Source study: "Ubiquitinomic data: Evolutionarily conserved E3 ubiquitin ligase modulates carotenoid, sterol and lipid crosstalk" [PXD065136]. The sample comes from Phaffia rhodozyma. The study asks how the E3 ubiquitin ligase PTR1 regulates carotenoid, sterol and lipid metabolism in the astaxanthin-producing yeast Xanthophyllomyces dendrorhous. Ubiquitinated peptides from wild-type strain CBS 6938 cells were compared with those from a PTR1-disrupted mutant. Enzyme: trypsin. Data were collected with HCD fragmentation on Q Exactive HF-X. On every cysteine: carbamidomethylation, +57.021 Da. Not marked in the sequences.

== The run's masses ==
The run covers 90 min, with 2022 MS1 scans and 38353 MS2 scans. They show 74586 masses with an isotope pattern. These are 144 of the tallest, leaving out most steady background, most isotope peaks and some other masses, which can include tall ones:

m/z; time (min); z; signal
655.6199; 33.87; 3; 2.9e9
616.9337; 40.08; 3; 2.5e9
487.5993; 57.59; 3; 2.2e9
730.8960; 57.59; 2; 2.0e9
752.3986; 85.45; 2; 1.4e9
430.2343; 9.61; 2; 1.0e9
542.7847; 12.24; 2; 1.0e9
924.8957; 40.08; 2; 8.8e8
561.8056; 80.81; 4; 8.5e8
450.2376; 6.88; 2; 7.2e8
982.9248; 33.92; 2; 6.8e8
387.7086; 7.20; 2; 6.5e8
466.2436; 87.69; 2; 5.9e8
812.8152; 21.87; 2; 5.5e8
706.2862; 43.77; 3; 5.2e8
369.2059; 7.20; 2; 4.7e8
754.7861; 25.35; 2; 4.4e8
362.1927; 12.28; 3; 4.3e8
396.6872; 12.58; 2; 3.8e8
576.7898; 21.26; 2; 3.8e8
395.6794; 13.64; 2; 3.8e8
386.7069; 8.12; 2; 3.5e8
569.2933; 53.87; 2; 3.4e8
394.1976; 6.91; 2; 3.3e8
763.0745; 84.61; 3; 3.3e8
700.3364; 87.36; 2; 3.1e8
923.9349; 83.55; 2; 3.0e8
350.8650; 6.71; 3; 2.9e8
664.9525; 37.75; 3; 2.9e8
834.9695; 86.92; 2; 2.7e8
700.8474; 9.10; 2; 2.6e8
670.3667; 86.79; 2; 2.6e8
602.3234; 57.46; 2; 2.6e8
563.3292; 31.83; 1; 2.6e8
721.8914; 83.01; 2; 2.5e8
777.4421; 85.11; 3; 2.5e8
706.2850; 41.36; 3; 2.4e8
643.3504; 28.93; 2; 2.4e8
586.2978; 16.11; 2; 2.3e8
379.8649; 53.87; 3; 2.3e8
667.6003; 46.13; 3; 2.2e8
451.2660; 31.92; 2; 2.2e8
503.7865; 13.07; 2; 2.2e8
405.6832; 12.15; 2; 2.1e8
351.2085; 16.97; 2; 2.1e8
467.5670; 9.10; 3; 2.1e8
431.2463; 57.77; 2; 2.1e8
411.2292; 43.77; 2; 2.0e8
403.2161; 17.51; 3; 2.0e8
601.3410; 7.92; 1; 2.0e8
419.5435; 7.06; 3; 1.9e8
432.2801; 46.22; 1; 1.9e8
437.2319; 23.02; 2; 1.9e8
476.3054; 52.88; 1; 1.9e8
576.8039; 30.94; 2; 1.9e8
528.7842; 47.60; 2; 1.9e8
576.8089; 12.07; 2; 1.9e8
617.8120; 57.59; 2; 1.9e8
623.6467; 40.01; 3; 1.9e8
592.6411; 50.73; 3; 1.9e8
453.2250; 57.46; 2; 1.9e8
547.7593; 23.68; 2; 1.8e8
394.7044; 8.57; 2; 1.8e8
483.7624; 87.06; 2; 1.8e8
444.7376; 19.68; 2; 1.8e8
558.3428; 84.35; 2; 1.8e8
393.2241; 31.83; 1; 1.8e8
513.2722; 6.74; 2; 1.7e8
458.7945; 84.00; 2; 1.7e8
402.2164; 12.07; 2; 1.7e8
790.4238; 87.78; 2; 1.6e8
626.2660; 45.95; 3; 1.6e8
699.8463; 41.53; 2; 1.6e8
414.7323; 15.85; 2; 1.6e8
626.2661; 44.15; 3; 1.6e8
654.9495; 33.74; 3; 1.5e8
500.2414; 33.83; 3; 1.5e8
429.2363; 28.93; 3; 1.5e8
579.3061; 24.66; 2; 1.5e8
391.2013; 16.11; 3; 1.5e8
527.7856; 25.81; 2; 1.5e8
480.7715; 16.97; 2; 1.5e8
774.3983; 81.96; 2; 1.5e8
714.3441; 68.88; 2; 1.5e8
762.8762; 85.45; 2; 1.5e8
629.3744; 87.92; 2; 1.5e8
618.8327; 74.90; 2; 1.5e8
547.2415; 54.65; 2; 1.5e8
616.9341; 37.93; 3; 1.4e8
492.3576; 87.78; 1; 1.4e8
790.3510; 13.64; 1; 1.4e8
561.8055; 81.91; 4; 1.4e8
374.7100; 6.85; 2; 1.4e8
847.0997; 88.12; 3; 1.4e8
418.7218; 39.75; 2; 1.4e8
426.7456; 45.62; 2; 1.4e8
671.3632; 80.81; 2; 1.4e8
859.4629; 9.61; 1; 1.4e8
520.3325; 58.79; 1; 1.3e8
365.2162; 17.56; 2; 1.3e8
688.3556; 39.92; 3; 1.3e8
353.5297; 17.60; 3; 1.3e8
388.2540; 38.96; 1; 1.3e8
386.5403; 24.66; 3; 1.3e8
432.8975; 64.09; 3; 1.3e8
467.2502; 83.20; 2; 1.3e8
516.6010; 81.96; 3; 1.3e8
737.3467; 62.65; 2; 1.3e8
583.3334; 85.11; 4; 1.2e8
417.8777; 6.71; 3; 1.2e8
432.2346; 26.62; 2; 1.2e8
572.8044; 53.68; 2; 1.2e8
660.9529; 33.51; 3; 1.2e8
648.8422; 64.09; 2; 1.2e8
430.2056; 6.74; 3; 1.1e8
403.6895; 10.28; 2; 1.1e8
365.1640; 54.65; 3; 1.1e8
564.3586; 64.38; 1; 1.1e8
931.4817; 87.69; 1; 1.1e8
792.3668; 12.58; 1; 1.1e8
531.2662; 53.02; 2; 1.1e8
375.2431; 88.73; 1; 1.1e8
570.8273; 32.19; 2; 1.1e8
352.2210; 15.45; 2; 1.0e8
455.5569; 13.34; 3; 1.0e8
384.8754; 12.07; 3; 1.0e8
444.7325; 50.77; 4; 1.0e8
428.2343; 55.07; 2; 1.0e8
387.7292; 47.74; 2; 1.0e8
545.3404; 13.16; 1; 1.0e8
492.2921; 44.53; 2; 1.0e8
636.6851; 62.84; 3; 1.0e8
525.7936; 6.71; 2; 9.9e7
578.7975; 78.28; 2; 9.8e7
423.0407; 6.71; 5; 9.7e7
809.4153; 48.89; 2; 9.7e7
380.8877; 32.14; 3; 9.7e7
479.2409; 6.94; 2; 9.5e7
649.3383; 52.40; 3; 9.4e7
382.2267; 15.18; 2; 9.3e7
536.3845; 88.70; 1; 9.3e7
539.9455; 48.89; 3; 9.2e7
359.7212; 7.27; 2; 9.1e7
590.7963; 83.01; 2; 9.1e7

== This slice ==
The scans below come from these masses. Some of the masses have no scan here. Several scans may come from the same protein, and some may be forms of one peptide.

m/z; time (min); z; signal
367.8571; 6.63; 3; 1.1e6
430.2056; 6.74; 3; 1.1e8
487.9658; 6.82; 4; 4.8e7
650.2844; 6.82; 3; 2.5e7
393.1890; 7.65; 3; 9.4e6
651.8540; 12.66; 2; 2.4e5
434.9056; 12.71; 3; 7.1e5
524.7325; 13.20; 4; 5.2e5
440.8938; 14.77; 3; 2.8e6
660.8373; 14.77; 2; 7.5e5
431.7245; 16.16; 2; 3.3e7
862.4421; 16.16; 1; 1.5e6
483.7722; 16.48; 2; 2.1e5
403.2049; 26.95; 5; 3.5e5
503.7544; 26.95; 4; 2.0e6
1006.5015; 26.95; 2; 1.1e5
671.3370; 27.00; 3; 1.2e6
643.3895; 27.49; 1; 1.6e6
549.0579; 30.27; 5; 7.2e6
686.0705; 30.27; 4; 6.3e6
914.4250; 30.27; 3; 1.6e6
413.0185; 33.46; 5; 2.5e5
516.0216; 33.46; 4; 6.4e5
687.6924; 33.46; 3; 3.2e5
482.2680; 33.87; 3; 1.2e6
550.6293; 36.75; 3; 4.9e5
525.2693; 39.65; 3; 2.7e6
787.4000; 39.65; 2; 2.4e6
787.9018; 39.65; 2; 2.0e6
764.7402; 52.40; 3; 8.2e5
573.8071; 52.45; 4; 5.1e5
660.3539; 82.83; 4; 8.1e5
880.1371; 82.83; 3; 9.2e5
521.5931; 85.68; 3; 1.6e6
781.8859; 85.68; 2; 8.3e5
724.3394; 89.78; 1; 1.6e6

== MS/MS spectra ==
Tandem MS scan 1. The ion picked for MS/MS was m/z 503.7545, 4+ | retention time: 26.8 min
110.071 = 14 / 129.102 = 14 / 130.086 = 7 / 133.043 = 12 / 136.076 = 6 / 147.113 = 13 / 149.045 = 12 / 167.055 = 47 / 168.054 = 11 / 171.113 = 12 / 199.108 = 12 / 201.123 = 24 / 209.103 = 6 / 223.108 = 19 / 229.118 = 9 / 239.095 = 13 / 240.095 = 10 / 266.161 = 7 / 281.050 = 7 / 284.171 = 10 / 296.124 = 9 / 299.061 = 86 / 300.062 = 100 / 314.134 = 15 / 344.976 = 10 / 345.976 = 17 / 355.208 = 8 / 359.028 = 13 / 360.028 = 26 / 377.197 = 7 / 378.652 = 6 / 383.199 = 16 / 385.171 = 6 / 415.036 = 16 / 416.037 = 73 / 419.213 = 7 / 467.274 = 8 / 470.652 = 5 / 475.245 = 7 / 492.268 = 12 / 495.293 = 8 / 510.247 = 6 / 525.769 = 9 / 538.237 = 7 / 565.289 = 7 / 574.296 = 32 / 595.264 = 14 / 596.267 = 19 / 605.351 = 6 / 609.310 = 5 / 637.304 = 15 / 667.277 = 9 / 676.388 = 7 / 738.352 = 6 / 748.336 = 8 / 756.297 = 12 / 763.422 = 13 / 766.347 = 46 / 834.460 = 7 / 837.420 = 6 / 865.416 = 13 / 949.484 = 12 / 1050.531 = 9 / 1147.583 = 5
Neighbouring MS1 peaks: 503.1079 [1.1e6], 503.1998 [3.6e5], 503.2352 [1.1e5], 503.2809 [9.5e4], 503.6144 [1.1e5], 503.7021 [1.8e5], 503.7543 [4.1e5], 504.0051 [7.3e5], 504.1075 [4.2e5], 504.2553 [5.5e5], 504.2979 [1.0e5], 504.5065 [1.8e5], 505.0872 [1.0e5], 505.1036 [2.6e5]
Peak annotations: 766.347 [b(9)], 574.296 [y(11)²⁺], 201.123 [a(2)], 383.199 [y(11)³⁺], 314.134 [internal PTD], 110.071 [immonium H], 129.102 [y(1)-H2O], 147.113 [y(1)], 865.416 [b(10)], 763.422 [y(7)], 949.484 [y(9)], 492.268 [y(4)], 284.171 [y(2)], 1050.531 [y(10)], 229.118 [b(2)], 525.769 [y(10)²⁺], 296.124 [internal PTD-H2O], 748.336 [b(9)-H2O], 355.208 [y(3)], 475.245 [y(9)²⁺], 130.086 [y(1)-NH3], 834.460 [y(8)], 676.388 [y(6)], 565.289 [y(11)-H2O²⁺], 266.161 [y(2)-H2O], 385.171 [internal PTDA], 605.351 [y(5)], 738.352 [a(9)], 837.420 [a(10)], 1147.583 [y(11)]
Proposed peptide: VESGHGAAGVPTDASAIHAHK (99%)
Protein: Allergen (A0A0F7SHC9, Phaffia rhodozyma)

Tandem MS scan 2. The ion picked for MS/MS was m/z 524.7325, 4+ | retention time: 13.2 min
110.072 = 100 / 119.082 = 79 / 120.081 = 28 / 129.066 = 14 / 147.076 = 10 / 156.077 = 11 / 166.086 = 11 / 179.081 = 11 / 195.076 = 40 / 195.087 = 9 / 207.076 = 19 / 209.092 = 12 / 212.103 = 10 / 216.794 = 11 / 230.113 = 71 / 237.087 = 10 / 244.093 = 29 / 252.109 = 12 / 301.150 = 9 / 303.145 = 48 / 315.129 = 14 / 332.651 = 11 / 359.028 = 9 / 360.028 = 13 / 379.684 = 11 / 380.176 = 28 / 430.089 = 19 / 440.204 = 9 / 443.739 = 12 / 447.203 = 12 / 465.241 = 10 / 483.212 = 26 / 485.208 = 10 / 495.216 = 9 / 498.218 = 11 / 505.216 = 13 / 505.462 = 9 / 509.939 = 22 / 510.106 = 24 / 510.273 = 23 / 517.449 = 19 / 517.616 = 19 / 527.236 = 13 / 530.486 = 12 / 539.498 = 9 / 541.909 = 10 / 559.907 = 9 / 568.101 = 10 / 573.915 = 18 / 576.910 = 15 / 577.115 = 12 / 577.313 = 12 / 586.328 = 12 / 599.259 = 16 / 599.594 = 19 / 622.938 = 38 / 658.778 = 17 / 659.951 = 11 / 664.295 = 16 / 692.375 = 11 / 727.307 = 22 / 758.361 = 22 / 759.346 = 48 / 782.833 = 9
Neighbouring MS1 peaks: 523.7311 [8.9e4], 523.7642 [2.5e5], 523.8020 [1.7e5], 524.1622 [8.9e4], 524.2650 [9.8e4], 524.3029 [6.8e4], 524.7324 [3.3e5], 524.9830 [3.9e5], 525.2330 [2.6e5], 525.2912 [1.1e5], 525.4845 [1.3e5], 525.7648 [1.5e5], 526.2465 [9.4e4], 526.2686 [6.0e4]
Peak annotations: 110.072 [immonium H], 230.113 [b(2)], 303.145 [y(2)], 622.938 [y(17)³⁺], 244.093 [internal AGD], 120.081 [immonium F], 727.307 [y(12)²⁺], 599.594 [y(16)³⁺ M+1], 658.778 [y(11)²⁺], 599.259 [y(16)³⁺], 664.295 [y(5)], 315.129 [internal AGDA], 527.236 [y(4)], 447.203 [y(7)²⁺], 166.086 [y(1)], 332.651 [y(5)²⁺], 212.103 [b(2)-H2O], 541.909 [y(14)³⁺], 485.208 [y(12)³⁺], 440.204 [y(3)], 301.150 [b(3)]
Proposed peptide: TQAGDAVHNHGDTQHSHHF (99%)
Protein: Allergen (A0A0F7SHC9, Phaffia rhodozyma)

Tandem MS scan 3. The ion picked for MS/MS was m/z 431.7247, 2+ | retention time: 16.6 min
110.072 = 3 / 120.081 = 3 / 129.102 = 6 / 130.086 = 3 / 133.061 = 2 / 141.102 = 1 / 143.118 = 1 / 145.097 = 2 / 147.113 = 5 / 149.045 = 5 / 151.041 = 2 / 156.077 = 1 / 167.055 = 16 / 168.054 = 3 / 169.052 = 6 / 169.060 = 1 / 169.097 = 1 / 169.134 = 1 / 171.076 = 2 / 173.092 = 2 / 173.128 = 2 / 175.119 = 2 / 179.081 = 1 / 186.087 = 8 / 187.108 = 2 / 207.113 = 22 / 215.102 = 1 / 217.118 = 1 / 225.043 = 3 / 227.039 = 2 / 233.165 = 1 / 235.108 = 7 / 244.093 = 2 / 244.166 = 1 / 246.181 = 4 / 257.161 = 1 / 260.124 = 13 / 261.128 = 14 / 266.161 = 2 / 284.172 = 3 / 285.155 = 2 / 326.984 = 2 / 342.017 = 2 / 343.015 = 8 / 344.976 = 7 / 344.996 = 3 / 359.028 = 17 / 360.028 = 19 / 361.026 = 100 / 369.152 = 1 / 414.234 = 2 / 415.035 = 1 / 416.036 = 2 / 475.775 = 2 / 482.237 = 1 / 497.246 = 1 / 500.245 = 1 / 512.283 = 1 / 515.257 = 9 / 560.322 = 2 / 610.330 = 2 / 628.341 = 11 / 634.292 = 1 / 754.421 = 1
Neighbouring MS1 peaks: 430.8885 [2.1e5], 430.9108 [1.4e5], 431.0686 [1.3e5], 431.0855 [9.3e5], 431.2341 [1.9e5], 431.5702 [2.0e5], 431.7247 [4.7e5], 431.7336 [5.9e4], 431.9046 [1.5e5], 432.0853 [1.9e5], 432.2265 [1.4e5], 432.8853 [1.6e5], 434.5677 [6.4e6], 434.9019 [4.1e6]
Peak annotations: 207.113 [a(2)], 628.341 [y(6)], 515.257 [y(5)], 235.108 [b(2)], 129.102 [y(1)-H2O], 147.113 [y(1)], 284.172 [y(2)], 120.081 [immonium F], 130.086 [y(1)-NH3], 110.072 [immonium H], 266.161 [y(2)-H2O], 610.330 [y(6)-H2O], 497.246 [y(5)-H2O]
Proposed peptide: SFLGSSHK (98%)
Protein: a variant or close relative of Allergen (A0A0F7SHC9, Phaffia rhodozyma)

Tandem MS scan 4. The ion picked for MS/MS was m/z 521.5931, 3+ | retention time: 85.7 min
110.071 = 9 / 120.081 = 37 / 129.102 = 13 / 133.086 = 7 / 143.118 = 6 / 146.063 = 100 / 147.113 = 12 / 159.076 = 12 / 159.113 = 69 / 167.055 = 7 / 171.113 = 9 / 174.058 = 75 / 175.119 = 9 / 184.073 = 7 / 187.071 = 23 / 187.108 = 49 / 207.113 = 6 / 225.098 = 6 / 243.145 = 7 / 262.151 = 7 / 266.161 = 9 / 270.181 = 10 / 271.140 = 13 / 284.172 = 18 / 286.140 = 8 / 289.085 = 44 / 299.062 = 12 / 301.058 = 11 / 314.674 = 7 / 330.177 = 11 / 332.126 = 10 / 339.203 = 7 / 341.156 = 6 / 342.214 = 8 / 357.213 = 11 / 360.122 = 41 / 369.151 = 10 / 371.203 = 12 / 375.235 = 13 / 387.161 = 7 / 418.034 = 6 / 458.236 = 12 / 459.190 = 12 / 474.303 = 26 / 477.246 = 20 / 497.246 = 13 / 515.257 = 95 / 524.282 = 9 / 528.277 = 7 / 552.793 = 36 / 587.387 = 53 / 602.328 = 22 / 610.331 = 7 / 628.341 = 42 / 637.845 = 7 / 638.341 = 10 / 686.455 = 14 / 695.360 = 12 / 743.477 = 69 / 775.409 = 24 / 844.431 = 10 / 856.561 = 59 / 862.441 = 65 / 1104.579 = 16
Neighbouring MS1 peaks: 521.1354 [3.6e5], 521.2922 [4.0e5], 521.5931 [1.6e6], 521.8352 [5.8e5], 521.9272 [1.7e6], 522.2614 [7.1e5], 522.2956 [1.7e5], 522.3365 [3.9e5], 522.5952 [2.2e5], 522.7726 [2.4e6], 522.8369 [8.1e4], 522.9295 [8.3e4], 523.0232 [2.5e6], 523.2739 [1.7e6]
Relative to scan 3, the neutral mass is about 700.32 Da heavier. Recurring here: scan 3's y(1), y(2), y(5) and y(6).
Peak annotations: 146.063 [a(1)], 515.257 [y(5)], 174.058 [b(1)], 862.441 [y(8)], 289.085 [b(2)], 628.341 [y(6)], 360.122 [b(3)], 120.081 [immonium F], 552.793 [y(9)²⁺], 775.409 [y(7)], 187.071 [internal DA], 602.328 [y(10)²⁺], 477.246 [internal K[GG]SF], 284.172 [y(2)], 1104.579 [y(9)], 129.102 [y(1)-H2O], 497.246 [y(5)-H2O], 147.113 [y(1)], 159.076 [internal DA-CO], 458.236 [y(4)], 695.360 [y(12)²⁺], 459.190 [b(4)], 371.203 [y(3)], 330.177 [internal K[GG]S], 638.341 [y(11)²⁺ M+1], 369.151 [internal GSSH], 332.126 [a(3)], 844.431 [y(8)-H2O], 110.071 [immonium H], 266.161 [y(2)-H2O], 171.113 [internal AV], 286.140 [internal DAV], 342.214 [internal VK[GG]], 528.277 [internal DAVK[GG]], 637.845 [y(11)²⁺], 314.674 [y(6)²⁺], 610.331 [y(6)-H2O], 225.098 [internal SH], 143.118 [internal AV-CO]
Proposed peptide: [Acetyl]-MDAVK[GG]SFLGSSHK (99%)
Protein: a variant or close relative of Allergen (A0A0F7SHC9, Phaffia rhodozyma)

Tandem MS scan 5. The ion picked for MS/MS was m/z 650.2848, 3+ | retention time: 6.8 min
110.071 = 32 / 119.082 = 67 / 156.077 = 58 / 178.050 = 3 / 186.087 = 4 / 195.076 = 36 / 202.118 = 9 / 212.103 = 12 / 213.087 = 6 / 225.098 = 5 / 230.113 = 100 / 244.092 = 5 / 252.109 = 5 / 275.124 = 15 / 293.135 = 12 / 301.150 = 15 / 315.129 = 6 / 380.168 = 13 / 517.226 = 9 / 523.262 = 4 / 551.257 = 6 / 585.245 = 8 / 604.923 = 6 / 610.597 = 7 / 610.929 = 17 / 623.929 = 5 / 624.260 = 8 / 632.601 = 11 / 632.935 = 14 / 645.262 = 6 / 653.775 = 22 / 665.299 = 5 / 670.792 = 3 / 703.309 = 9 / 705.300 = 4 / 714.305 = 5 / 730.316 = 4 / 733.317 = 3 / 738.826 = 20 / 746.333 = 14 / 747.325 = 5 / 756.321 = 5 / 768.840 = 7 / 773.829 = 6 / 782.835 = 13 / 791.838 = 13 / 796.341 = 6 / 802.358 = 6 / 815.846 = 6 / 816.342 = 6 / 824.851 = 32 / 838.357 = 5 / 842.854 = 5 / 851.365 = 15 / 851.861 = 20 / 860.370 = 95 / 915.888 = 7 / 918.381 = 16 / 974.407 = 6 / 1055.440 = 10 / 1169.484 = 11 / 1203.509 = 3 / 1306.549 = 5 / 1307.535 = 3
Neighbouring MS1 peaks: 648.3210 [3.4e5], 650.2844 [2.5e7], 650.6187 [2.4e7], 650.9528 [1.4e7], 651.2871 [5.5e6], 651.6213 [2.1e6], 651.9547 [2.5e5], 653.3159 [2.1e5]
Compared with scan 2, this peptide measures about 147.07 Da lighter. Recurring here: that scan's b(2) and b(3). Shifted by that mass, divided by the ion's charge: that scan's y(2) to 156.077 (y(1) here), y(3) to 293.135 (y(2) here), y(4) to 380.168 (y(3) here), y(5) to 517.226 (y(4) here), y(11)²⁺ to 585.245 (y(10)²⁺ here).
Peak annotations: 230.113 [b(2)], 860.370 [y(16)²⁺], 156.077 [y(1)], 824.851 [y(15)²⁺], 110.071 [immonium H], 653.775 [y(11)²⁺], 738.826 [y(13)²⁺], 851.861 [y(16)-NH3²⁺], 918.381 [y(8)], 851.365 [y(16)-H2O²⁺], 275.124 [y(2)-H2O], 301.150 [b(3)], 746.333 [y(6)], 380.168 [y(3)], 293.135 [y(2)], 212.103 [b(2)-H2O], 1169.484 [y(10)], 1055.440 [y(9)], 517.226 [y(4)], 703.309 [y(12)²⁺], 202.118 [a(2)], 585.245 [y(10)²⁺], 915.888 [y(17)-NH3²⁺], 645.262 [y(11)-NH3²⁺], 816.342 [y(15)-NH3²⁺], 796.341 [y(14)²⁺], 315.129 [internal AGDA], 815.846 [y(15)-H2O²⁺], 213.087 [b(2)-NH3], 252.109 [internal HN], 225.098 [internal HS], 244.092 [internal AGD], 1306.549 [y(11)], 730.316 [y(13)-NH3²⁺], 1203.509 [b(12)]
Proposed peptide: TQAGDAVHNHGDTQHSHH (99%)
Protein: Allergen (A0A0F7SHC9, Phaffia rhodozyma)

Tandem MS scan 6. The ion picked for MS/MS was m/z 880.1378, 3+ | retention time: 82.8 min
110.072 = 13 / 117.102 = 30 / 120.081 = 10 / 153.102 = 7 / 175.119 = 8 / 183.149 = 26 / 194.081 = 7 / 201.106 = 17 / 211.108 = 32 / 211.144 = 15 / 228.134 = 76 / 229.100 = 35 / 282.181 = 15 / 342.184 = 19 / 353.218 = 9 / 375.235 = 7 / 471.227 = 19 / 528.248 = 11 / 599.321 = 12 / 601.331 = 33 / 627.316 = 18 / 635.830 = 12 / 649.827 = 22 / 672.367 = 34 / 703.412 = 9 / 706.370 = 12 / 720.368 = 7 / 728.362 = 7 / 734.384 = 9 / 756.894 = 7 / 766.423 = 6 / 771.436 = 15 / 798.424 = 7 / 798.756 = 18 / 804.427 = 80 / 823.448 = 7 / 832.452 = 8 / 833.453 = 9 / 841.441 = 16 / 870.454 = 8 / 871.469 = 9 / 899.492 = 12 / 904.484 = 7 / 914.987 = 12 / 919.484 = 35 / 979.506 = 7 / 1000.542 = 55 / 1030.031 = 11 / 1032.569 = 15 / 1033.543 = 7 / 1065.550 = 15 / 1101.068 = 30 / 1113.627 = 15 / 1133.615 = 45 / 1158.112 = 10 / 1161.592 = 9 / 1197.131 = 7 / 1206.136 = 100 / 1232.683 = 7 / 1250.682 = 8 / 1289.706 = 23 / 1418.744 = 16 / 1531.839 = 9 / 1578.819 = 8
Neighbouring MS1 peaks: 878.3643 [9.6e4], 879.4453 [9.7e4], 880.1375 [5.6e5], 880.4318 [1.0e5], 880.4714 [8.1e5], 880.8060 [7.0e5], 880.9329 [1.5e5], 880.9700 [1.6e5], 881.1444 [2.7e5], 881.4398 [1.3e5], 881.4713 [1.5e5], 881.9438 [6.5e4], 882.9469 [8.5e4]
Peak annotations: 1206.136 [y(22)²⁺], 804.427 [y(22)³⁺], 228.134 [b(2)], 1000.542 [y(9)], 672.367 [y(6)], 601.331 [y(5)], 211.108 [b(2)-NH3], 1101.068 [y(20)²⁺], 183.149 [internal PI-CO], 771.436 [y(7)], 1065.550 [y(19)²⁺], 211.144 [internal PI], 1113.627 [y(10)], 282.181 [internal PIA], 110.072 [immonium H], 914.987 [y(16)²⁺], 899.492 [y(8)], 1030.031 [y(18)²⁺], 353.218 [internal PIAA], 870.454 [b(16)²⁺], 1250.682 [y(11)], 1578.819 [y(14)], 175.119 [y(1)], 1197.131 [y(22)-H2O²⁺], 979.506 [y(17)²⁺], 1232.683 [y(11)-H2O], 375.235 [y(3)]
Proposed peptide: VQPIAATEHLAEQHITQVAPEVTR (99%)
Protein: Allergen (A0A0F7SHC9, Phaffia rhodozyma)

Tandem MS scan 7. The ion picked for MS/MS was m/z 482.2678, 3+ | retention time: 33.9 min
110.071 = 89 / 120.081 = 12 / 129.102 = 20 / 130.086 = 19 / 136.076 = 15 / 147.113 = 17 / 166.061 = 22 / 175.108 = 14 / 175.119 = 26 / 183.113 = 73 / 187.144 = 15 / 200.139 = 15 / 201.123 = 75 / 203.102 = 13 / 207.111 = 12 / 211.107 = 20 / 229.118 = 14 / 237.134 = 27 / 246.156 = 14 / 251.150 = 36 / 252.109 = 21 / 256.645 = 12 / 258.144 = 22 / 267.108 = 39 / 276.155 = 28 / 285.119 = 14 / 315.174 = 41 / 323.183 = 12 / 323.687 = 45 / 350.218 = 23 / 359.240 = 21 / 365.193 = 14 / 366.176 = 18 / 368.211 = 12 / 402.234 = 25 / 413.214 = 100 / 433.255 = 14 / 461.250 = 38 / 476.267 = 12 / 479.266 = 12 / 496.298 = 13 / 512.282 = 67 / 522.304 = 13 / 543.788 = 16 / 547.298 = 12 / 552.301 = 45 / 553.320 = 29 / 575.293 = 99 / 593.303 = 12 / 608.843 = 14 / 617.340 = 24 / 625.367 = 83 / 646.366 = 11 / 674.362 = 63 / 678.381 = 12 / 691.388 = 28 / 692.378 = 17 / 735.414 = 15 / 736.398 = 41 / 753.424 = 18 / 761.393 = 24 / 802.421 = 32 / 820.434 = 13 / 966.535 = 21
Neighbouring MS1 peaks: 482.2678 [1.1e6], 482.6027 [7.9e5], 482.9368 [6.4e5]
Peak annotations: 413.214 [y(3)], 575.293 [b(5)-H2O], 110.071 [immonium H], 625.367 [y(5)], 201.123 [a(2)], 512.282 [y(4)], 674.362 [b(6)-H2O], 552.301 [y(9)²⁺], 736.398 [y(6)-NH3], 267.108 [internal HE], 461.250 [b(4)-H2O], 251.150 [internal IH], 802.421 [b(7)-H2O], 276.155 [y(2)], 237.134 [internal VH], 350.218 [internal VIH], 258.144 [y(2)-H2O], 966.535 [y(8)], 252.109 [internal HN], 129.102 [y(1)-H2O], 211.107 [b(2)-H2O], 130.086 [y(1)-NH3], 753.424 [y(6)], 366.176 [internal VHE], 147.113 [y(1)], 692.378 [b(6)], 543.788 [y(9)-NH3²⁺], 735.414 [y(6)-H2O], 608.843 [y(10)²⁺], 229.118 [b(2)], 365.193 [internal IHN], 820.434 [b(7)], 479.266 [b(4)], 368.211 [y(6)-H2O²⁺], 593.303 [b(5)], 256.645 [y(4)²⁺], 207.111 [y(3)²⁺], 476.267 [parent-H2O³⁺]
Proposed peptide: EVIHNVQLVHEK (99%)
Protein: Allergen (A0A0F7SHC9, Phaffia rhodozyma)

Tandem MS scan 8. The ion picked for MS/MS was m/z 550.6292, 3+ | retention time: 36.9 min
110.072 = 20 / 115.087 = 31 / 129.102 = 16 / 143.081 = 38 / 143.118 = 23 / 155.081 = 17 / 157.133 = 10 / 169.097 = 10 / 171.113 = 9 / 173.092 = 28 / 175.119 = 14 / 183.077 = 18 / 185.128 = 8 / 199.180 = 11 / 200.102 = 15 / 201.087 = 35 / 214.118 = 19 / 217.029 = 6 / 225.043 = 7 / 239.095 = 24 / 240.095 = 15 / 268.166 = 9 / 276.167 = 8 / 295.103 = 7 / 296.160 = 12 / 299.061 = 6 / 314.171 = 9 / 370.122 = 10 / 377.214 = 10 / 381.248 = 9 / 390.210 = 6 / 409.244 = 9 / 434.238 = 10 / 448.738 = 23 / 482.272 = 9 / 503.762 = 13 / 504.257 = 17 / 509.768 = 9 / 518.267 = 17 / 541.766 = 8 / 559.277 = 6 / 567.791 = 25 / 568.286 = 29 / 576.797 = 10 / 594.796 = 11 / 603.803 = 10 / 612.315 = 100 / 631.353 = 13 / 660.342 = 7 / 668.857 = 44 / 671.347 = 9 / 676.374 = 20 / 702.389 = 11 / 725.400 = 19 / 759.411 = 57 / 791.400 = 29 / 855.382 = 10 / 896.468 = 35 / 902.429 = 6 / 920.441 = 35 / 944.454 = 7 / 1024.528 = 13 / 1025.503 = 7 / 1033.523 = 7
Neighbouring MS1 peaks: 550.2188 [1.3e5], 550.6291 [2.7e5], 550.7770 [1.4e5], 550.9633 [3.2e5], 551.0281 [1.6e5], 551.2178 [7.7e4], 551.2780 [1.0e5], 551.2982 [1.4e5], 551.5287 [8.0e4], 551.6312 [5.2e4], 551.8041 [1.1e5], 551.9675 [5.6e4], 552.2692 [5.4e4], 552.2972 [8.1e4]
Peak annotations: 612.315 [y(11)²⁺], 759.411 [y(7)], 668.857 [y(12)²⁺], 896.468 [y(8)], 201.087 [b(2)], 568.286 [y(10)-NH3²⁺], 173.092 [a(2)], 567.791 [y(10)-H2O²⁺], 448.738 [y(8)²⁺], 110.072 [immonium H], 725.400 [y(13)²⁺], 183.077 [b(2)-H2O], 504.257 [y(9)-NH3²⁺], 518.267 [y(4)], 200.102 [internal AQ], 175.119 [y(1)], 503.762 [y(9)-H2O²⁺], 1024.528 [y(9)], 631.353 [y(5)], 296.160 [b(3)-H2O], 702.389 [y(6)], 576.797 [y(10)²⁺], 603.803 [y(11)-NH3²⁺], 157.133 [internal AL-CO], 314.171 [b(3)], 409.244 [b(4)-H2O], 185.128 [internal AL], 276.167 [y(2)], 660.342 [y(12)-NH3²⁺], 390.210 [y(3)]
Proposed peptide: EALLAQQHGAIQNTR (99%)
Protein: Allergen (A0A0F7SHC9, Phaffia rhodozyma)

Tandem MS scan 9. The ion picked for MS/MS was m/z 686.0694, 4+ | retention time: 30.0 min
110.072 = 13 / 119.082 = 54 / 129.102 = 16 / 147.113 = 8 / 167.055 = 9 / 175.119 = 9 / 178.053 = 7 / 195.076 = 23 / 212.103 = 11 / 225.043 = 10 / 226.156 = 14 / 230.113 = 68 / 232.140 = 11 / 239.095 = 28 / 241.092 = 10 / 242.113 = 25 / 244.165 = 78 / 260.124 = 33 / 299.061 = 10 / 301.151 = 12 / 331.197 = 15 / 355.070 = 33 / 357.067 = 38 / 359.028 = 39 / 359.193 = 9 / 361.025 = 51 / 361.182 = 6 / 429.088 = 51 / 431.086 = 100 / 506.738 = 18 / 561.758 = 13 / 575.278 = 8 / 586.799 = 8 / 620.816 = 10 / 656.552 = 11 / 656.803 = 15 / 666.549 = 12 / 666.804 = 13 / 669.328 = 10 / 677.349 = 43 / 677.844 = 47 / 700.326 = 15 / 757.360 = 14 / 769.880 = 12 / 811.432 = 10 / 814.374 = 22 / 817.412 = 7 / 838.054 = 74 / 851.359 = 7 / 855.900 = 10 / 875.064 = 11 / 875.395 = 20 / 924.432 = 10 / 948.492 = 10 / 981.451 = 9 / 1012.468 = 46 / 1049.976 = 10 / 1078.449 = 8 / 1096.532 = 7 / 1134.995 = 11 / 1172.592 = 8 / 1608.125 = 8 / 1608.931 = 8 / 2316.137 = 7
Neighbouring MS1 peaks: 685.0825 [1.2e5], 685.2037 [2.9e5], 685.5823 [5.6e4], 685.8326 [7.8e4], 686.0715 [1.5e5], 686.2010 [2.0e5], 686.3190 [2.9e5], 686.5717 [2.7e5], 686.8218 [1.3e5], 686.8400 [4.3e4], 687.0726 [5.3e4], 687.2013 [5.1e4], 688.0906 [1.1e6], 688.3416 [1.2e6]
Compared with scan 2, the neutral mass is about 645.35 Da heavier. Shared peaks include that scan's b(2) and b(3). Moved by the same mass, divided by the ion's charge: that scan's y(1) to 811.432 (y(7) here), y(2) to 948.492 (y(8) here), y(4) to 1172.592 (y(10) here), y(7)²⁺ to 769.880 (y(13)²⁺ here), y(11)²⁺ to 981.451 (y(17)²⁺ here).
Peak annotations: 244.165 [y(2)], 838.054 [y(23)³⁺], 230.113 [b(2)], 814.374 [y(22)³⁺], 129.102 [y(1)-H2O], 700.326 [y(18)³⁺], 226.156 [y(2)-H2O], 110.072 [immonium H], 769.880 [y(13)²⁺], 301.151 [b(3)], 212.103 [b(2)-H2O], 948.492 [y(8)], 924.432 [y(16)²⁺], 855.900 [y(15)²⁺], 1049.976 [y(18)²⁺], 811.432 [y(7)], 981.451 [y(17)²⁺], 586.799 [y(10)²⁺], 1172.592 [y(10)], 147.113 [y(1)]
Proposed peptide: TQAGDAVHNHGDTQHSHHFYSGLPK (99%)
Protein: Allergen (A0A0F7SHC9, Phaffia rhodozyma)

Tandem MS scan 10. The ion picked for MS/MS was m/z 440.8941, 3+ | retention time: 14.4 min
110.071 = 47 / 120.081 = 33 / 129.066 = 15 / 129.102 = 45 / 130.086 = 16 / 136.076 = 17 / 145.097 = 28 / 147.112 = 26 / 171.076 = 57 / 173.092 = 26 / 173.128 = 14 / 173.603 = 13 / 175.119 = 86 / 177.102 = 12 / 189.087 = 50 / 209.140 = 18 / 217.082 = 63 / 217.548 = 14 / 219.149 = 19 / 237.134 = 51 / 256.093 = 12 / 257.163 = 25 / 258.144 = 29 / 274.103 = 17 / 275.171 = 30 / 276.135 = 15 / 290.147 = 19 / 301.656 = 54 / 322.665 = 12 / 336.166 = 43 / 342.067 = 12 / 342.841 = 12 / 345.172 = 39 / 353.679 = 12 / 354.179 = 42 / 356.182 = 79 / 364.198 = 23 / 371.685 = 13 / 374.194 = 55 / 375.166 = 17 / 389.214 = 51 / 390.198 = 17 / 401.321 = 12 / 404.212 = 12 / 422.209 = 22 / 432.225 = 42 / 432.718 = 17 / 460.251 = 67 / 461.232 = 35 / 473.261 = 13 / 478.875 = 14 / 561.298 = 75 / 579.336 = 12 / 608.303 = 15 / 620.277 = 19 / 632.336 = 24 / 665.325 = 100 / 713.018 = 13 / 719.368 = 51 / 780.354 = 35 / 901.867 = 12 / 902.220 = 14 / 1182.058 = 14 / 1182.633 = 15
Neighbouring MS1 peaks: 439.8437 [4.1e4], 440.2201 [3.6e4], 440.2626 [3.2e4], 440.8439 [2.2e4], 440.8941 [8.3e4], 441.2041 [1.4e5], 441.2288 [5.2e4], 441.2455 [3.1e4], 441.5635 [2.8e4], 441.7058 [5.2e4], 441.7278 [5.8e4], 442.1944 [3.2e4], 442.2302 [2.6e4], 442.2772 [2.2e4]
Peak annotations: 175.119 [y(1)], 356.182 [b(3)-H2O], 561.298 [y(5)], 460.251 [y(4)], 374.194 [b(3)], 301.656 [b(5)²⁺], 389.214 [y(3)], 237.134 [b(2)], 719.368 [y(7)], 110.071 [immonium H], 336.166 [b(6)-H2O²⁺], 345.172 [b(6)²⁺], 145.097 [internal AT-CO], 173.092 [internal AT], 632.336 [y(6)], 422.209 [b(8)-H2O²⁺], 290.147 [y(2)], 209.140 [a(2)], 473.261 [b(4)], 371.685 [b(7)-H2O²⁺]
Proposed peptide: HVHVESATAVDR (99%)
Protein: Allergen (A0A0F7SHC9, Phaffia rhodozyma)
Probably mixed in: TDGFADQK [z=2] - 147.112 [y(1)], 217.082 [b(2)], 274.103 [b(3)], 275.171 [y(2)], 390.198 [y(3)], 461.232 [y(4)], 608.303 [y(5)], 665.325 [y(6)], 780.354 [y(7)]

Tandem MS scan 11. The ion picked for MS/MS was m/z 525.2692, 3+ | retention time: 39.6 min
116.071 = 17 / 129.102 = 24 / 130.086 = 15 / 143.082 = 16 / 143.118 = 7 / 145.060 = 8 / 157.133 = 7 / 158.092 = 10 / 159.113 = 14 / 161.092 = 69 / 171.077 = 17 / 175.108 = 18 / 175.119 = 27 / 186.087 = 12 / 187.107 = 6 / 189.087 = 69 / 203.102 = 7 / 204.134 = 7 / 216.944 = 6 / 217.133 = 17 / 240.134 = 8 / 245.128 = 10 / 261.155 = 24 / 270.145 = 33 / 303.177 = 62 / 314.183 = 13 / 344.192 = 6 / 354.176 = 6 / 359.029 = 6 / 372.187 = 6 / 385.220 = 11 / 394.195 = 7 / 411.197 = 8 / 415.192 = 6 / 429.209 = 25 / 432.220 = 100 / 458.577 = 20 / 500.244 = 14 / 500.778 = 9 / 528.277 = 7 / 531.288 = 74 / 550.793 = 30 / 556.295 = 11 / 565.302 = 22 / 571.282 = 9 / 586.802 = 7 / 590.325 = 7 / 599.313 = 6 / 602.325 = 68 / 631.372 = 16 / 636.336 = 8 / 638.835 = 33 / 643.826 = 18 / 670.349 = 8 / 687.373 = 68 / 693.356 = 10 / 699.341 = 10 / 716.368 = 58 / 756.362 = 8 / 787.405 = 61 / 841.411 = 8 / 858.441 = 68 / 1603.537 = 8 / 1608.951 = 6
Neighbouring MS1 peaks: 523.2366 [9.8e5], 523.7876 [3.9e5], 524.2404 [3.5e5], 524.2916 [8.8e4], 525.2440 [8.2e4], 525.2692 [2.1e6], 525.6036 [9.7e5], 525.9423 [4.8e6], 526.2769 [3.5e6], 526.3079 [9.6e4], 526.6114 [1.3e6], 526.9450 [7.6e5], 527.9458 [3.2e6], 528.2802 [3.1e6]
Peak annotations: 432.220 [y(3)], 531.288 [y(4)], 189.087 [b(2)], 161.092 [a(2)], 602.325 [y(5)], 303.177 [y(2)], 787.405 [parent²⁺], 270.145 [b(3)-H2O], 550.793 [y(9)²⁺], 175.119 [y(1)], 429.209 [internal GEK[GG]], 643.826 [y(11)²⁺], 171.077 [b(2)-H2O], 143.082 [internal AA], 500.244 [internal GEK[GG]A], 159.113 [internal SV-CO], 314.183 [internal K[GG]A], 186.087 [internal AN], 385.220 [internal K[GG]AA], 158.092 [y(1)-NH3], 693.356 [y(12)²⁺], 411.197 [internal GEK[GG]-H2O], 841.411 [b(8)-NH3], 528.277 [internal VGEK[GG]], 344.192 [internal EK[GG]-CO], 415.192 [y(3)-NH3], 354.176 [internal EK[GG]-H2O], 372.187 [internal EK[GG]], 187.107 [internal SV]
Proposed peptide: TSVGEK[GG]AANAVEQR (99%)
Protein: Allergen (A0A0F7SHC9, Phaffia rhodozyma)

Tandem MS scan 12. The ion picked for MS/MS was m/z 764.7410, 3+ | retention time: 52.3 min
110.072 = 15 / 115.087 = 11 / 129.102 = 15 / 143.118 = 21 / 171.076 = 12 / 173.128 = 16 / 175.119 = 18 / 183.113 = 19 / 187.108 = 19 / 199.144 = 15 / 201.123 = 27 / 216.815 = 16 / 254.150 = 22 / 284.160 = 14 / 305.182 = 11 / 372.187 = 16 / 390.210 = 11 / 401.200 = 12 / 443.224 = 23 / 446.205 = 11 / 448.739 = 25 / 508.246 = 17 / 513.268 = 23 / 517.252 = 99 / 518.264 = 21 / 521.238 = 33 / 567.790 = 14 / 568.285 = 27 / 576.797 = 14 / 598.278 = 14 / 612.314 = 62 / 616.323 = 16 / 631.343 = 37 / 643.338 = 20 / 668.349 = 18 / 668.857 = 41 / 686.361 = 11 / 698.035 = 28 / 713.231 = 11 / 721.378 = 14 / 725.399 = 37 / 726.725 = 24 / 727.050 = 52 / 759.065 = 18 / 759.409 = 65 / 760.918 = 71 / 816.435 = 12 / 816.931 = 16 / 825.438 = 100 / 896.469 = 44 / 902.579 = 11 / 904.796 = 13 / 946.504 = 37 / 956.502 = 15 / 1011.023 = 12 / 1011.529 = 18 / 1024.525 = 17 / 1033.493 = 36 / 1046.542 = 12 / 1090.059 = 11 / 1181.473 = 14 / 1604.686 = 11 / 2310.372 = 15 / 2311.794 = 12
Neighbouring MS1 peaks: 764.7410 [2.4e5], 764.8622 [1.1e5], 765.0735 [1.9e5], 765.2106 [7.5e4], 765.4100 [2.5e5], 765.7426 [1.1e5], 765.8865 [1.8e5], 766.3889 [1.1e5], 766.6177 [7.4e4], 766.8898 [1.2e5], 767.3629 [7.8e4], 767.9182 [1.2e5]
Relative to scan 8, the neutral mass is about 642.34 Da heavier. The peaks in common include that scan's y(7), y(8), y(8)²⁺, y(9), y(10)²⁺, y(11)²⁺, y(12)²⁺ and y(13)²⁺. Moved by the same mass: scan 8's b(3) to 956.502 (b(8) here).
Peak annotations: 825.438 [y(15)²⁺], 760.918 [y(14)²⁺], 759.409 [y(7)], 612.314 [y(11)²⁺], 896.469 [y(8)], 668.857 [y(12)²⁺], 946.504 [y(16)²⁺], 725.399 [y(13)²⁺], 631.343 [y(5)], 698.035 [y(18)³⁺], 568.285 [y(10)-NH3²⁺], 201.123 [b(2)], 448.739 [y(8)²⁺], 443.224 [internal AEK[GG]], 254.150 [b(3)-H2O], 518.264 [y(4)], 643.338 [b(5)], 183.113 [b(2)-H2O], 759.065 [parent-NH3³⁺], 1011.529 [y(17)²⁺ M+1], 175.119 [y(1)], 1024.525 [y(9)], 816.931 [y(15)-NH3²⁺], 372.187 [internal EK[GG]], 173.128 [a(2)], 956.502 [b(8)], 110.072 [immonium H], 567.790 [y(10)-H2O²⁺], 576.797 [y(10)²⁺], 401.200 [b(4)], 1011.023 [y(17)²⁺], 816.435 [y(15)-H2O²⁺], 1046.542 [y(18)²⁺], 390.210 [y(3)], 1090.059 [y(19)²⁺]
Proposed peptide: LSAEK[GG]EALLAQQHGAIQNTR (99%)
Protein: Allergen (A0A0F7SHC9, Phaffia rhodozyma)

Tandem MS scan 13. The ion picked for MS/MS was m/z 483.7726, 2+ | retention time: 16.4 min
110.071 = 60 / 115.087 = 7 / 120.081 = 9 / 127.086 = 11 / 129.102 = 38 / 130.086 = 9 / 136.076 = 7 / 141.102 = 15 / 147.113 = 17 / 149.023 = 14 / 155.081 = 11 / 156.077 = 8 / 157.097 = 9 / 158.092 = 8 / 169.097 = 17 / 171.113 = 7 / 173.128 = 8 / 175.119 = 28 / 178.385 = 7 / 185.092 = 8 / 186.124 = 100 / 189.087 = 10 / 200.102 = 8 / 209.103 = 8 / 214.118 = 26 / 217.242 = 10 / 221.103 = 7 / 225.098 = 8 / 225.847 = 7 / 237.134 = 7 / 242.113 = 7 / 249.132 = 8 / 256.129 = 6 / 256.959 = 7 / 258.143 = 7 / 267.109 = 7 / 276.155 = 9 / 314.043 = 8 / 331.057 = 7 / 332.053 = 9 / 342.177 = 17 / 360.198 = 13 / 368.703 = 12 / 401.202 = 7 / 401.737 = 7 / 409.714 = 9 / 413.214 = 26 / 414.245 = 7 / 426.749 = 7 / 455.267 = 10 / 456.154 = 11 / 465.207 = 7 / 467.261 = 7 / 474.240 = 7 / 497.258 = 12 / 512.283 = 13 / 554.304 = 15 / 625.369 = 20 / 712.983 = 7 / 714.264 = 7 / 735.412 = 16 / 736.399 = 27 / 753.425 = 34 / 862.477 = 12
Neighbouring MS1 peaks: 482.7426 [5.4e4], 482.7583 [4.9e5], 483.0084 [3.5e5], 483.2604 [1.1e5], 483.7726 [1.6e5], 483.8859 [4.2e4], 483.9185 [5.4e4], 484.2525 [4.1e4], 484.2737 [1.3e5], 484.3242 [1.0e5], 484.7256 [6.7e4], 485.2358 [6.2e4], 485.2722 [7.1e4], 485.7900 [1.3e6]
Relative to scan 7, the neutral mass is about 478.25 Da lighter. Shared peaks include that scan's y(1), y(2), y(3), y(4), y(5) and y(6). Moved by the same mass: scan 7's b(7) to 342.177 (b(3) here).
Peak annotations: 186.124 [a(2)], 110.071 [immonium H], 129.102 [y(1)-H2O], 753.425 [y(6)], 736.399 [y(6)-NH3], 413.214 [y(3)], 214.118 [b(2)], 625.369 [y(5)], 147.113 [y(1)], 342.177 [b(3)], 735.412 [y(6)-H2O], 512.283 [y(4)], 368.703 [y(6)-NH3²⁺], 130.086 [y(1)-NH3], 276.155 [y(2)], 267.109 [internal HE], 237.134 [internal VH], 426.749 [y(7)²⁺], 258.143 [y(2)-H2O]
Proposed peptide: NVQLVHEK (99%)
Protein: Allergen (A0A0F7SHC9, Phaffia rhodozyma)

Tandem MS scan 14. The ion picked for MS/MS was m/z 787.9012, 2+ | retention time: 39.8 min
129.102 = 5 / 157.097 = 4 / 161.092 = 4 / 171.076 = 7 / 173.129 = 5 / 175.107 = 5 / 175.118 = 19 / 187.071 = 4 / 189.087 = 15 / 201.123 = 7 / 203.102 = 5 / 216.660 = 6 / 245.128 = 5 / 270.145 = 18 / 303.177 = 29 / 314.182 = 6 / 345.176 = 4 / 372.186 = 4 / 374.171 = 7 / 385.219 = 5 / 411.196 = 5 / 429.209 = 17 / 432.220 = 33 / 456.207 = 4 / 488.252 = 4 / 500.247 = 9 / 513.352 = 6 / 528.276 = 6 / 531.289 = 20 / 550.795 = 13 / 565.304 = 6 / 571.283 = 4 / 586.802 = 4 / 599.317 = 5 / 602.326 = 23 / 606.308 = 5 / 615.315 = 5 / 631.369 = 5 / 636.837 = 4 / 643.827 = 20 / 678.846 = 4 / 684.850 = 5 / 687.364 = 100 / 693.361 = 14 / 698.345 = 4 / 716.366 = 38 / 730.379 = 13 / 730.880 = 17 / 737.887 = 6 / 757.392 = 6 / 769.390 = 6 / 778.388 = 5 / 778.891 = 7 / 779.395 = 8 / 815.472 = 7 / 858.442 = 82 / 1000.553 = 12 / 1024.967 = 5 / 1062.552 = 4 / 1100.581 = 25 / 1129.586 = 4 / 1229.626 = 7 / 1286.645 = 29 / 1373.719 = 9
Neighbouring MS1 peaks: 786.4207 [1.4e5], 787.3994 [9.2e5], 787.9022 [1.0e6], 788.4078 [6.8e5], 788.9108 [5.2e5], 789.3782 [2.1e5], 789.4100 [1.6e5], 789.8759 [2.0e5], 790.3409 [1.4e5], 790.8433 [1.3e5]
Peak annotations: 432.220 [y(3)], 1286.645 [y(11)], 303.177 [y(2)], 1100.581 [y(9)], 602.326 [y(5)], 531.289 [y(4)], 643.827 [y(11)²⁺], 175.118 [y(1)], 270.145 [b(3)-H2O], 429.209 [internal GEK[GG]], 189.087 [b(2)], 693.361 [y(12)²⁺], 550.795 [y(9)²⁺], 500.247 [internal GEK[GG]A], 779.395 [parent-NH3²⁺ M+1], 171.076 [b(2)-H2O], 1229.626 [y(10)], 778.891 [parent-NH3²⁺], 528.276 [internal VGEK[GG]], 314.182 [internal K[GG]A], 769.390 [b(7)-H2O], 385.219 [internal K[GG]AA], 615.315 [y(10)²⁺], 129.102 [internal VG-CO], 778.388 [parent-H2O²⁺], 606.308 [y(10)-H2O²⁺], 411.196 [internal GEK[GG]-H2O], 684.850 [y(12)-NH3²⁺], 157.097 [internal VG], 161.092 [a(2)], 698.345 [b(6)-H2O], 456.207 [b(5)-H2O], 372.186 [internal EK[GG]], 345.176 [b(4)], 187.071 [internal GE]
Proposed peptide: TSVGEK[GG]AANAVEQR isolated at M+1 (99%)
Protein: Allergen (A0A0F7SHC9, Phaffia rhodozyma)

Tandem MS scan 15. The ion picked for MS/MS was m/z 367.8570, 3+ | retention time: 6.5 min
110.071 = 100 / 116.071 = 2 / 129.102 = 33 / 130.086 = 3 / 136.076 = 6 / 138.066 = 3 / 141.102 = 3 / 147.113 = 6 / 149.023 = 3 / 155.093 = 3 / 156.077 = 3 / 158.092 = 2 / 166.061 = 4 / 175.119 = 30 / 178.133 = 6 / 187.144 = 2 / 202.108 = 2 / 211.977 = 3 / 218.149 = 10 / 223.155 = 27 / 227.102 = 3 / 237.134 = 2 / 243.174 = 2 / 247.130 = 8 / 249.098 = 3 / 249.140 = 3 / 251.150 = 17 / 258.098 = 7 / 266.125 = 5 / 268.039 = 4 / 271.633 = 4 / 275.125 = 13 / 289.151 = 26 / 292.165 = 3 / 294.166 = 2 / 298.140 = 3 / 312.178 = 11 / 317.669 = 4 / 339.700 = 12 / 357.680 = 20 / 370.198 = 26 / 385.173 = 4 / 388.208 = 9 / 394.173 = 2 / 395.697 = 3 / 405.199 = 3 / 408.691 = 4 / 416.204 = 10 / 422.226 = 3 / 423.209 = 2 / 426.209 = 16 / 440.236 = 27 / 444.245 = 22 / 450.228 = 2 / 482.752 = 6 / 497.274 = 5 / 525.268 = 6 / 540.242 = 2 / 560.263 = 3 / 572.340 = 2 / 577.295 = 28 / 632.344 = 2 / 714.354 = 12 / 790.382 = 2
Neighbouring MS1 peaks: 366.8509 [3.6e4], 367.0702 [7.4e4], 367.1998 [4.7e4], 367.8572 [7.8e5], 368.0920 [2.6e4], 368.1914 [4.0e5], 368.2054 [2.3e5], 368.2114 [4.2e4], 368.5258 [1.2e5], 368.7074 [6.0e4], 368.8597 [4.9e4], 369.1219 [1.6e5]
Peak annotations: 110.071 [immonium H], 175.119 [y(1)], 577.295 [y(4)], 223.155 [a(2)], 440.236 [y(3)], 289.151 [y(4)²⁺], 370.198 [b(3)-H2O], 357.680 [y(5)²⁺], 251.150 [b(2)], 426.209 [y(6)²⁺], 275.125 [internal HH], 714.354 [y(5)], 312.178 [y(2)], 388.208 [b(3)], 247.130 [internal HH-CO], 482.752 [y(7)²⁺], 525.268 [b(4)], 497.274 [a(4)], 266.125 [internal HQ], 560.263 [y(4)-NH3], 395.697 [b(6)²⁺], 422.226 [y(3)-H2O], 423.209 [y(3)-NH3], 158.092 [y(1)-NH3], 790.382 [b(6)], 294.166 [y(2)-H2O], 540.242 [internal HHHQ]
Proposed peptide: HIHHHQHR (99%)
Protein: Allergen (A0A0F7SHC9, Phaffia rhodozyma)

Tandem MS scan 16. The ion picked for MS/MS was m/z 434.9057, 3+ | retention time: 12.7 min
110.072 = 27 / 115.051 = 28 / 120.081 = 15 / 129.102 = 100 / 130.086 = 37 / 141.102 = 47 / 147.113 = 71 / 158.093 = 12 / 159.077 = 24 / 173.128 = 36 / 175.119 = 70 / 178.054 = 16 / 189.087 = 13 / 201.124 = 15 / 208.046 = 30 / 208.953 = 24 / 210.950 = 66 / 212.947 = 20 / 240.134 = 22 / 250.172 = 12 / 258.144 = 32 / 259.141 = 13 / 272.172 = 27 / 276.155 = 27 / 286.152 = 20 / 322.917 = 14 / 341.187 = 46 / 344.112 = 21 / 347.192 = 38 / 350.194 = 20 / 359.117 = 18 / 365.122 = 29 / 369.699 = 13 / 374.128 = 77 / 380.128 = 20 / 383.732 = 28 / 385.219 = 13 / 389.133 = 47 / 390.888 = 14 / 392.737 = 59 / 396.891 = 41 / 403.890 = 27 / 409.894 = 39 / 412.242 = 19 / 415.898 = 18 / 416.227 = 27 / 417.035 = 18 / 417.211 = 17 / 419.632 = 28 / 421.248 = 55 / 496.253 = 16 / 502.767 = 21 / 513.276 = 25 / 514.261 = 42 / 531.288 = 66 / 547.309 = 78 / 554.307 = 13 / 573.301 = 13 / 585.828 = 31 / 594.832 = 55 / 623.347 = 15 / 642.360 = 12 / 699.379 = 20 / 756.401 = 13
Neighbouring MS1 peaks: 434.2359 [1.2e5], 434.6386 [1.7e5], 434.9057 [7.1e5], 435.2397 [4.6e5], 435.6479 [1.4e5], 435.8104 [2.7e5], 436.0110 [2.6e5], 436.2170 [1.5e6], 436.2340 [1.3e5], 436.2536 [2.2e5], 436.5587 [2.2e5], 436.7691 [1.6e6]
Peak annotations: 129.102 [y(1)-H2O], 547.309 [y(5)], 147.113 [y(1)], 514.261 [b(4)], 347.192 [y(3)], 130.086 [y(1)-NH3], 258.144 [y(2)-H2O], 276.155 [y(2)], 286.152 [b(2)], 496.253 [b(4)-H2O], 756.401 [b(5)], 385.219 [b(3)], 369.699 [b(5)-H2O²⁺]
Proposed peptide: ERVEK[GG]LSAEK (99%)
Protein: Allergen (A0A0F7SHC9, Phaffia rhodozyma)

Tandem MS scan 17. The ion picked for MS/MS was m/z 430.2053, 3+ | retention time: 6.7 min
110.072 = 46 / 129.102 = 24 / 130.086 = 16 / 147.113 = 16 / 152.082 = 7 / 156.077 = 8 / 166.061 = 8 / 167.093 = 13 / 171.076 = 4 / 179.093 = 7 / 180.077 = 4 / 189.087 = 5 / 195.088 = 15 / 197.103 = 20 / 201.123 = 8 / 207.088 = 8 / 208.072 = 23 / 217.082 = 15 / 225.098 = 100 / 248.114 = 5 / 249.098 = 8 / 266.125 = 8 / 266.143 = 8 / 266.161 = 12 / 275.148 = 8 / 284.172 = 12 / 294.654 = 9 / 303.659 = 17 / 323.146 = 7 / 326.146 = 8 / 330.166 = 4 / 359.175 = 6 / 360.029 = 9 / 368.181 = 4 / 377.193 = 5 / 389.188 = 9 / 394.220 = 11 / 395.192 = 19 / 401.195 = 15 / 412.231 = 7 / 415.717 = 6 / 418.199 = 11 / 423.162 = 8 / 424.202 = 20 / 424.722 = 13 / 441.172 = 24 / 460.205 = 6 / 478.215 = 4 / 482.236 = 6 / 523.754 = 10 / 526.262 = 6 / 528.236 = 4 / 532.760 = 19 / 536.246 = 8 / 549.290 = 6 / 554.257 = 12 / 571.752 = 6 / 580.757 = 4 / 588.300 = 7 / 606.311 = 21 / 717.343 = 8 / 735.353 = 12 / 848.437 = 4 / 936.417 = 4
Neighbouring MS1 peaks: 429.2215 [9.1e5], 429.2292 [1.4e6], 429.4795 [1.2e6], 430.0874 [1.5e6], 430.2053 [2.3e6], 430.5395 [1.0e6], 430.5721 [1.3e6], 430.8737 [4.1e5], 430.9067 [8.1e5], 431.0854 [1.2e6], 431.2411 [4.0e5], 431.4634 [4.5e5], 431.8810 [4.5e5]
Peak annotations: 225.098 [b(2)], 110.072 [immonium H], 441.172 [b(4)], 129.102 [y(1)-H2O], 606.311 [y(5)], 424.202 [parent-H2O³⁺], 197.103 [a(2)], 532.760 [y(9)²⁺], 303.659 [y(5)²⁺], 130.086 [y(1)-NH3], 147.113 [y(1)], 195.088 [internal GH], 401.195 [y(10)³⁺], 217.082 [internal TD], 424.722 [y(7)²⁺], 167.093 [internal GH-CO], 284.172 [y(2)], 554.257 [b(5)], 266.161 [y(2)-H2O], 735.353 [y(6)], 394.220 [y(3)-H2O], 523.754 [y(9)-H2O²⁺], 266.125 [internal HQ], 326.146 [b(3)], 717.343 [y(6)-H2O], 207.088 [b(2)-H2O], 536.246 [b(5)-H2O], 423.162 [b(4)-H2O], 275.148 [y(4)²⁺], 323.146 [internal GHQ], 412.231 [y(3)], 359.175 [y(6)-H2O²⁺], 482.236 [y(8)²⁺], 460.205 [internal GHQH], 549.290 [y(4)], 571.752 [b(10)²⁺], 526.262 [a(5)], 415.717 [y(7)-H2O²⁺], 189.087 [internal TD-CO], 848.437 [y(7)], 330.166 [internal TDI], 368.181 [y(6)²⁺]
Proposed peptide: SHTDIEGHQHK (99%)
Protein: Allergen (A0A0F7SHC9, Phaffia rhodozyma)

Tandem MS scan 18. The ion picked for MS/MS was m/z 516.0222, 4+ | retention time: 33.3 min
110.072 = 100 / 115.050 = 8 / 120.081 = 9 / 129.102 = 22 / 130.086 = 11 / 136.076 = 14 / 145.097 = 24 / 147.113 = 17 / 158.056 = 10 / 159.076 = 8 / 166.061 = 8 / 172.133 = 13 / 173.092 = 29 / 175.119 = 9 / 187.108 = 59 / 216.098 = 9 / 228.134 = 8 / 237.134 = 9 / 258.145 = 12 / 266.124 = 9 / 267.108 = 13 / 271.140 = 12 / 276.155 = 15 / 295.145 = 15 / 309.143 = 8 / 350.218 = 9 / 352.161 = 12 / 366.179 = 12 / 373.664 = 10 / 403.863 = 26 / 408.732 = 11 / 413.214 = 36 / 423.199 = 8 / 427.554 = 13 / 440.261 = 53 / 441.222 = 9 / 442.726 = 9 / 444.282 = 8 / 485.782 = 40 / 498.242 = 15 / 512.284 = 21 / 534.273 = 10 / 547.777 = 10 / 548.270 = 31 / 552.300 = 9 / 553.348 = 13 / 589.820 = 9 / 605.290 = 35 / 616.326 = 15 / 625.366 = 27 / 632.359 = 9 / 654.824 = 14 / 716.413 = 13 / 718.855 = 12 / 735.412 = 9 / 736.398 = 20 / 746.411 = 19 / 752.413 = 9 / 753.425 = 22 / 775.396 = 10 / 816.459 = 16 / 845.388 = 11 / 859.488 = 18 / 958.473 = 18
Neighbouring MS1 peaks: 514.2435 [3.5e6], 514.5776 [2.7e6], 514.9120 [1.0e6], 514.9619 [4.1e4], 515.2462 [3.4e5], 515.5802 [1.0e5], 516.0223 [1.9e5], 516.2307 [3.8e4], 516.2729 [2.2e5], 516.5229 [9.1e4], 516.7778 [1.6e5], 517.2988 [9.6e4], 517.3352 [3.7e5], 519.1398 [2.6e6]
Against scan 7, the neutral mass is about 616.28 Da heavier. The peaks in common include that scan's y(1), y(2), y(3), y(4), y(5), y(6) and y(9)²⁺. Shifted by that mass: that scan's b(2) to 845.388 (b(7) here).
Peak annotations: 110.072 [immonium H], 187.108 [a(2)], 413.214 [y(3)], 605.290 [b(10)²⁺], 548.270 [b(9)²⁺], 625.366 [y(5)], 403.863 [b(10)³⁺], 129.102 [y(1)-H2O], 753.425 [y(6)], 512.284 [y(4)], 736.398 [y(6)-NH3], 958.473 [b(8)], 147.113 [y(1)], 616.326 [y(15)³⁺], 276.155 [y(2)], 654.824 [b(11)²⁺], 267.108 [internal HE], 718.855 [b(12)²⁺], 366.179 [internal HEV], 258.145 [y(2)-H2O], 352.161 [b(3)], 845.388 [b(7)], 130.086 [y(1)-NH3], 373.664 [b(6)²⁺], 775.396 [b(13)²⁺], 552.300 [y(9)²⁺], 237.134 [internal VH], 350.218 [internal VIH], 735.412 [y(6)-H2O], 266.124 [internal HQ], 228.134 [internal VQ], 309.143 [b(5)²⁺], 423.199 [b(7)²⁺]
Proposed peptide: DVHQHEVIHNVQLVHEK (99%)
Protein: Allergen (A0A0F7SHC9, Phaffia rhodozyma)
Probably mixed in: TGGTYIPPAR [z=2] - 159.076 [b(2)], 175.119 [y(1)], 216.098 [b(3)], 440.261 [y(4)], 553.348 [y(5)], 716.413 [y(6)]

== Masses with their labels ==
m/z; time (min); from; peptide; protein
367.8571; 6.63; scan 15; HIHHHQHR; Allergen (A0A0F7SHC9)
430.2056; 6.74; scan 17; SHTDIEGHQHK; Allergen (A0A0F7SHC9)
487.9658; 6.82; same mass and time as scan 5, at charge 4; TQAGDAVHNHGDTQHSHH; Allergen (A0A0F7SHC9)
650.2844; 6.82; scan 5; TQAGDAVHNHGDTQHSHH; Allergen (A0A0F7SHC9)
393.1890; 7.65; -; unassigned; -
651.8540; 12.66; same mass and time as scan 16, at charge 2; ERVEK[GG]LSAEK; Allergen (A0A0F7SHC9)
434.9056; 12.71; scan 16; ERVEK[GG]LSAEK; Allergen (A0A0F7SHC9)
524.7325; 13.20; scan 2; TQAGDAVHNHGDTQHSHHF; Allergen (A0A0F7SHC9)
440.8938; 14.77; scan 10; HVHVESATAVDR; Allergen (A0A0F7SHC9)
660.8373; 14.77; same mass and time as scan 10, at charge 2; HVHVESATAVDR; Allergen (A0A0F7SHC9)
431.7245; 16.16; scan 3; SFLGSSHK; a variant or close relative of Allergen (A0A0F7SHC9)
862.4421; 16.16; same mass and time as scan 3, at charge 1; SFLGSSHK; a variant or close relative of Allergen (A0A0F7SHC9)
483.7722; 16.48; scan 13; NVQLVHEK; Allergen (A0A0F7SHC9)
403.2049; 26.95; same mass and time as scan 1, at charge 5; VESGHGAAGVPTDASAIHAHK; Allergen (A0A0F7SHC9)
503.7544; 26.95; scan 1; VESGHGAAGVPTDASAIHAHK; Allergen (A0A0F7SHC9)
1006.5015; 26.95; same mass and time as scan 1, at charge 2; VESGHGAAGVPTDASAIHAHK; Allergen (A0A0F7SHC9)
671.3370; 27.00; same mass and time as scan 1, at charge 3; VESGHGAAGVPTDASAIHAHK; Allergen (A0A0F7SHC9)
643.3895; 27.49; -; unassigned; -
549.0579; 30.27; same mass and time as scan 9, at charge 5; TQAGDAVHNHGDTQHSHHFYSGLPK; Allergen (A0A0F7SHC9)
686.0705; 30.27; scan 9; TQAGDAVHNHGDTQHSHHFYSGLPK; Allergen (A0A0F7SHC9)
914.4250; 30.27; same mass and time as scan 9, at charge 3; TQAGDAVHNHGDTQHSHHFYSGLPK; Allergen (A0A0F7SHC9)
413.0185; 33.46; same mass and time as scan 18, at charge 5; DVHQHEVIHNVQLVHEK; Allergen (A0A0F7SHC9)
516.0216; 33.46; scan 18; DVHQHEVIHNVQLVHEK; Allergen (A0A0F7SHC9)
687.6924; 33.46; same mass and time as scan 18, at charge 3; DVHQHEVIHNVQLVHEK; Allergen (A0A0F7SHC9)
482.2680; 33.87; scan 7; EVIHNVQLVHEK; Allergen (A0A0F7SHC9)
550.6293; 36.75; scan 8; EALLAQQHGAIQNTR; Allergen (A0A0F7SHC9)
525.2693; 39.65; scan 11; TSVGEK[GG]AANAVEQR; Allergen (A0A0F7SHC9)
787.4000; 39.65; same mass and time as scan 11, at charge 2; TSVGEK[GG]AANAVEQR; Allergen (A0A0F7SHC9)
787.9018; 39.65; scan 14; TSVGEK[GG]AANAVEQR isolated at M+1; Allergen (A0A0F7SHC9)
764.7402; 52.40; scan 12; LSAEK[GG]EALLAQQHGAIQNTR; Allergen (A0A0F7SHC9)
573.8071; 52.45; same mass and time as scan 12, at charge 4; LSAEK[GG]EALLAQQHGAIQNTR; Allergen (A0A0F7SHC9)
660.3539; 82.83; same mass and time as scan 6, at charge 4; VQPIAATEHLAEQHITQVAPEVTR; Allergen (A0A0F7SHC9)
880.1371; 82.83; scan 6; VQPIAATEHLAEQHITQVAPEVTR; Allergen (A0A0F7SHC9)
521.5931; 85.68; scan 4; [Acetyl]-MDAVK[GG]SFLGSSHK; a variant or close relative of Allergen (A0A0F7SHC9)
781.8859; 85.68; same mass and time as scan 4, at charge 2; [Acetyl]-MDAVK[GG]SFLGSSHK; a variant or close relative of Allergen (A0A0F7SHC9)
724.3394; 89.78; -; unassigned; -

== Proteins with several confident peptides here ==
- Scans 1, 2, 3, 4, 5, 6, 7, 8, 9, 10, 11, 12, 13, 14, 15, 16, 17 and 18: 17 peptides of Allergen (A0A0F7SHC9, Phaffia rhodozyma) or of its close relatives.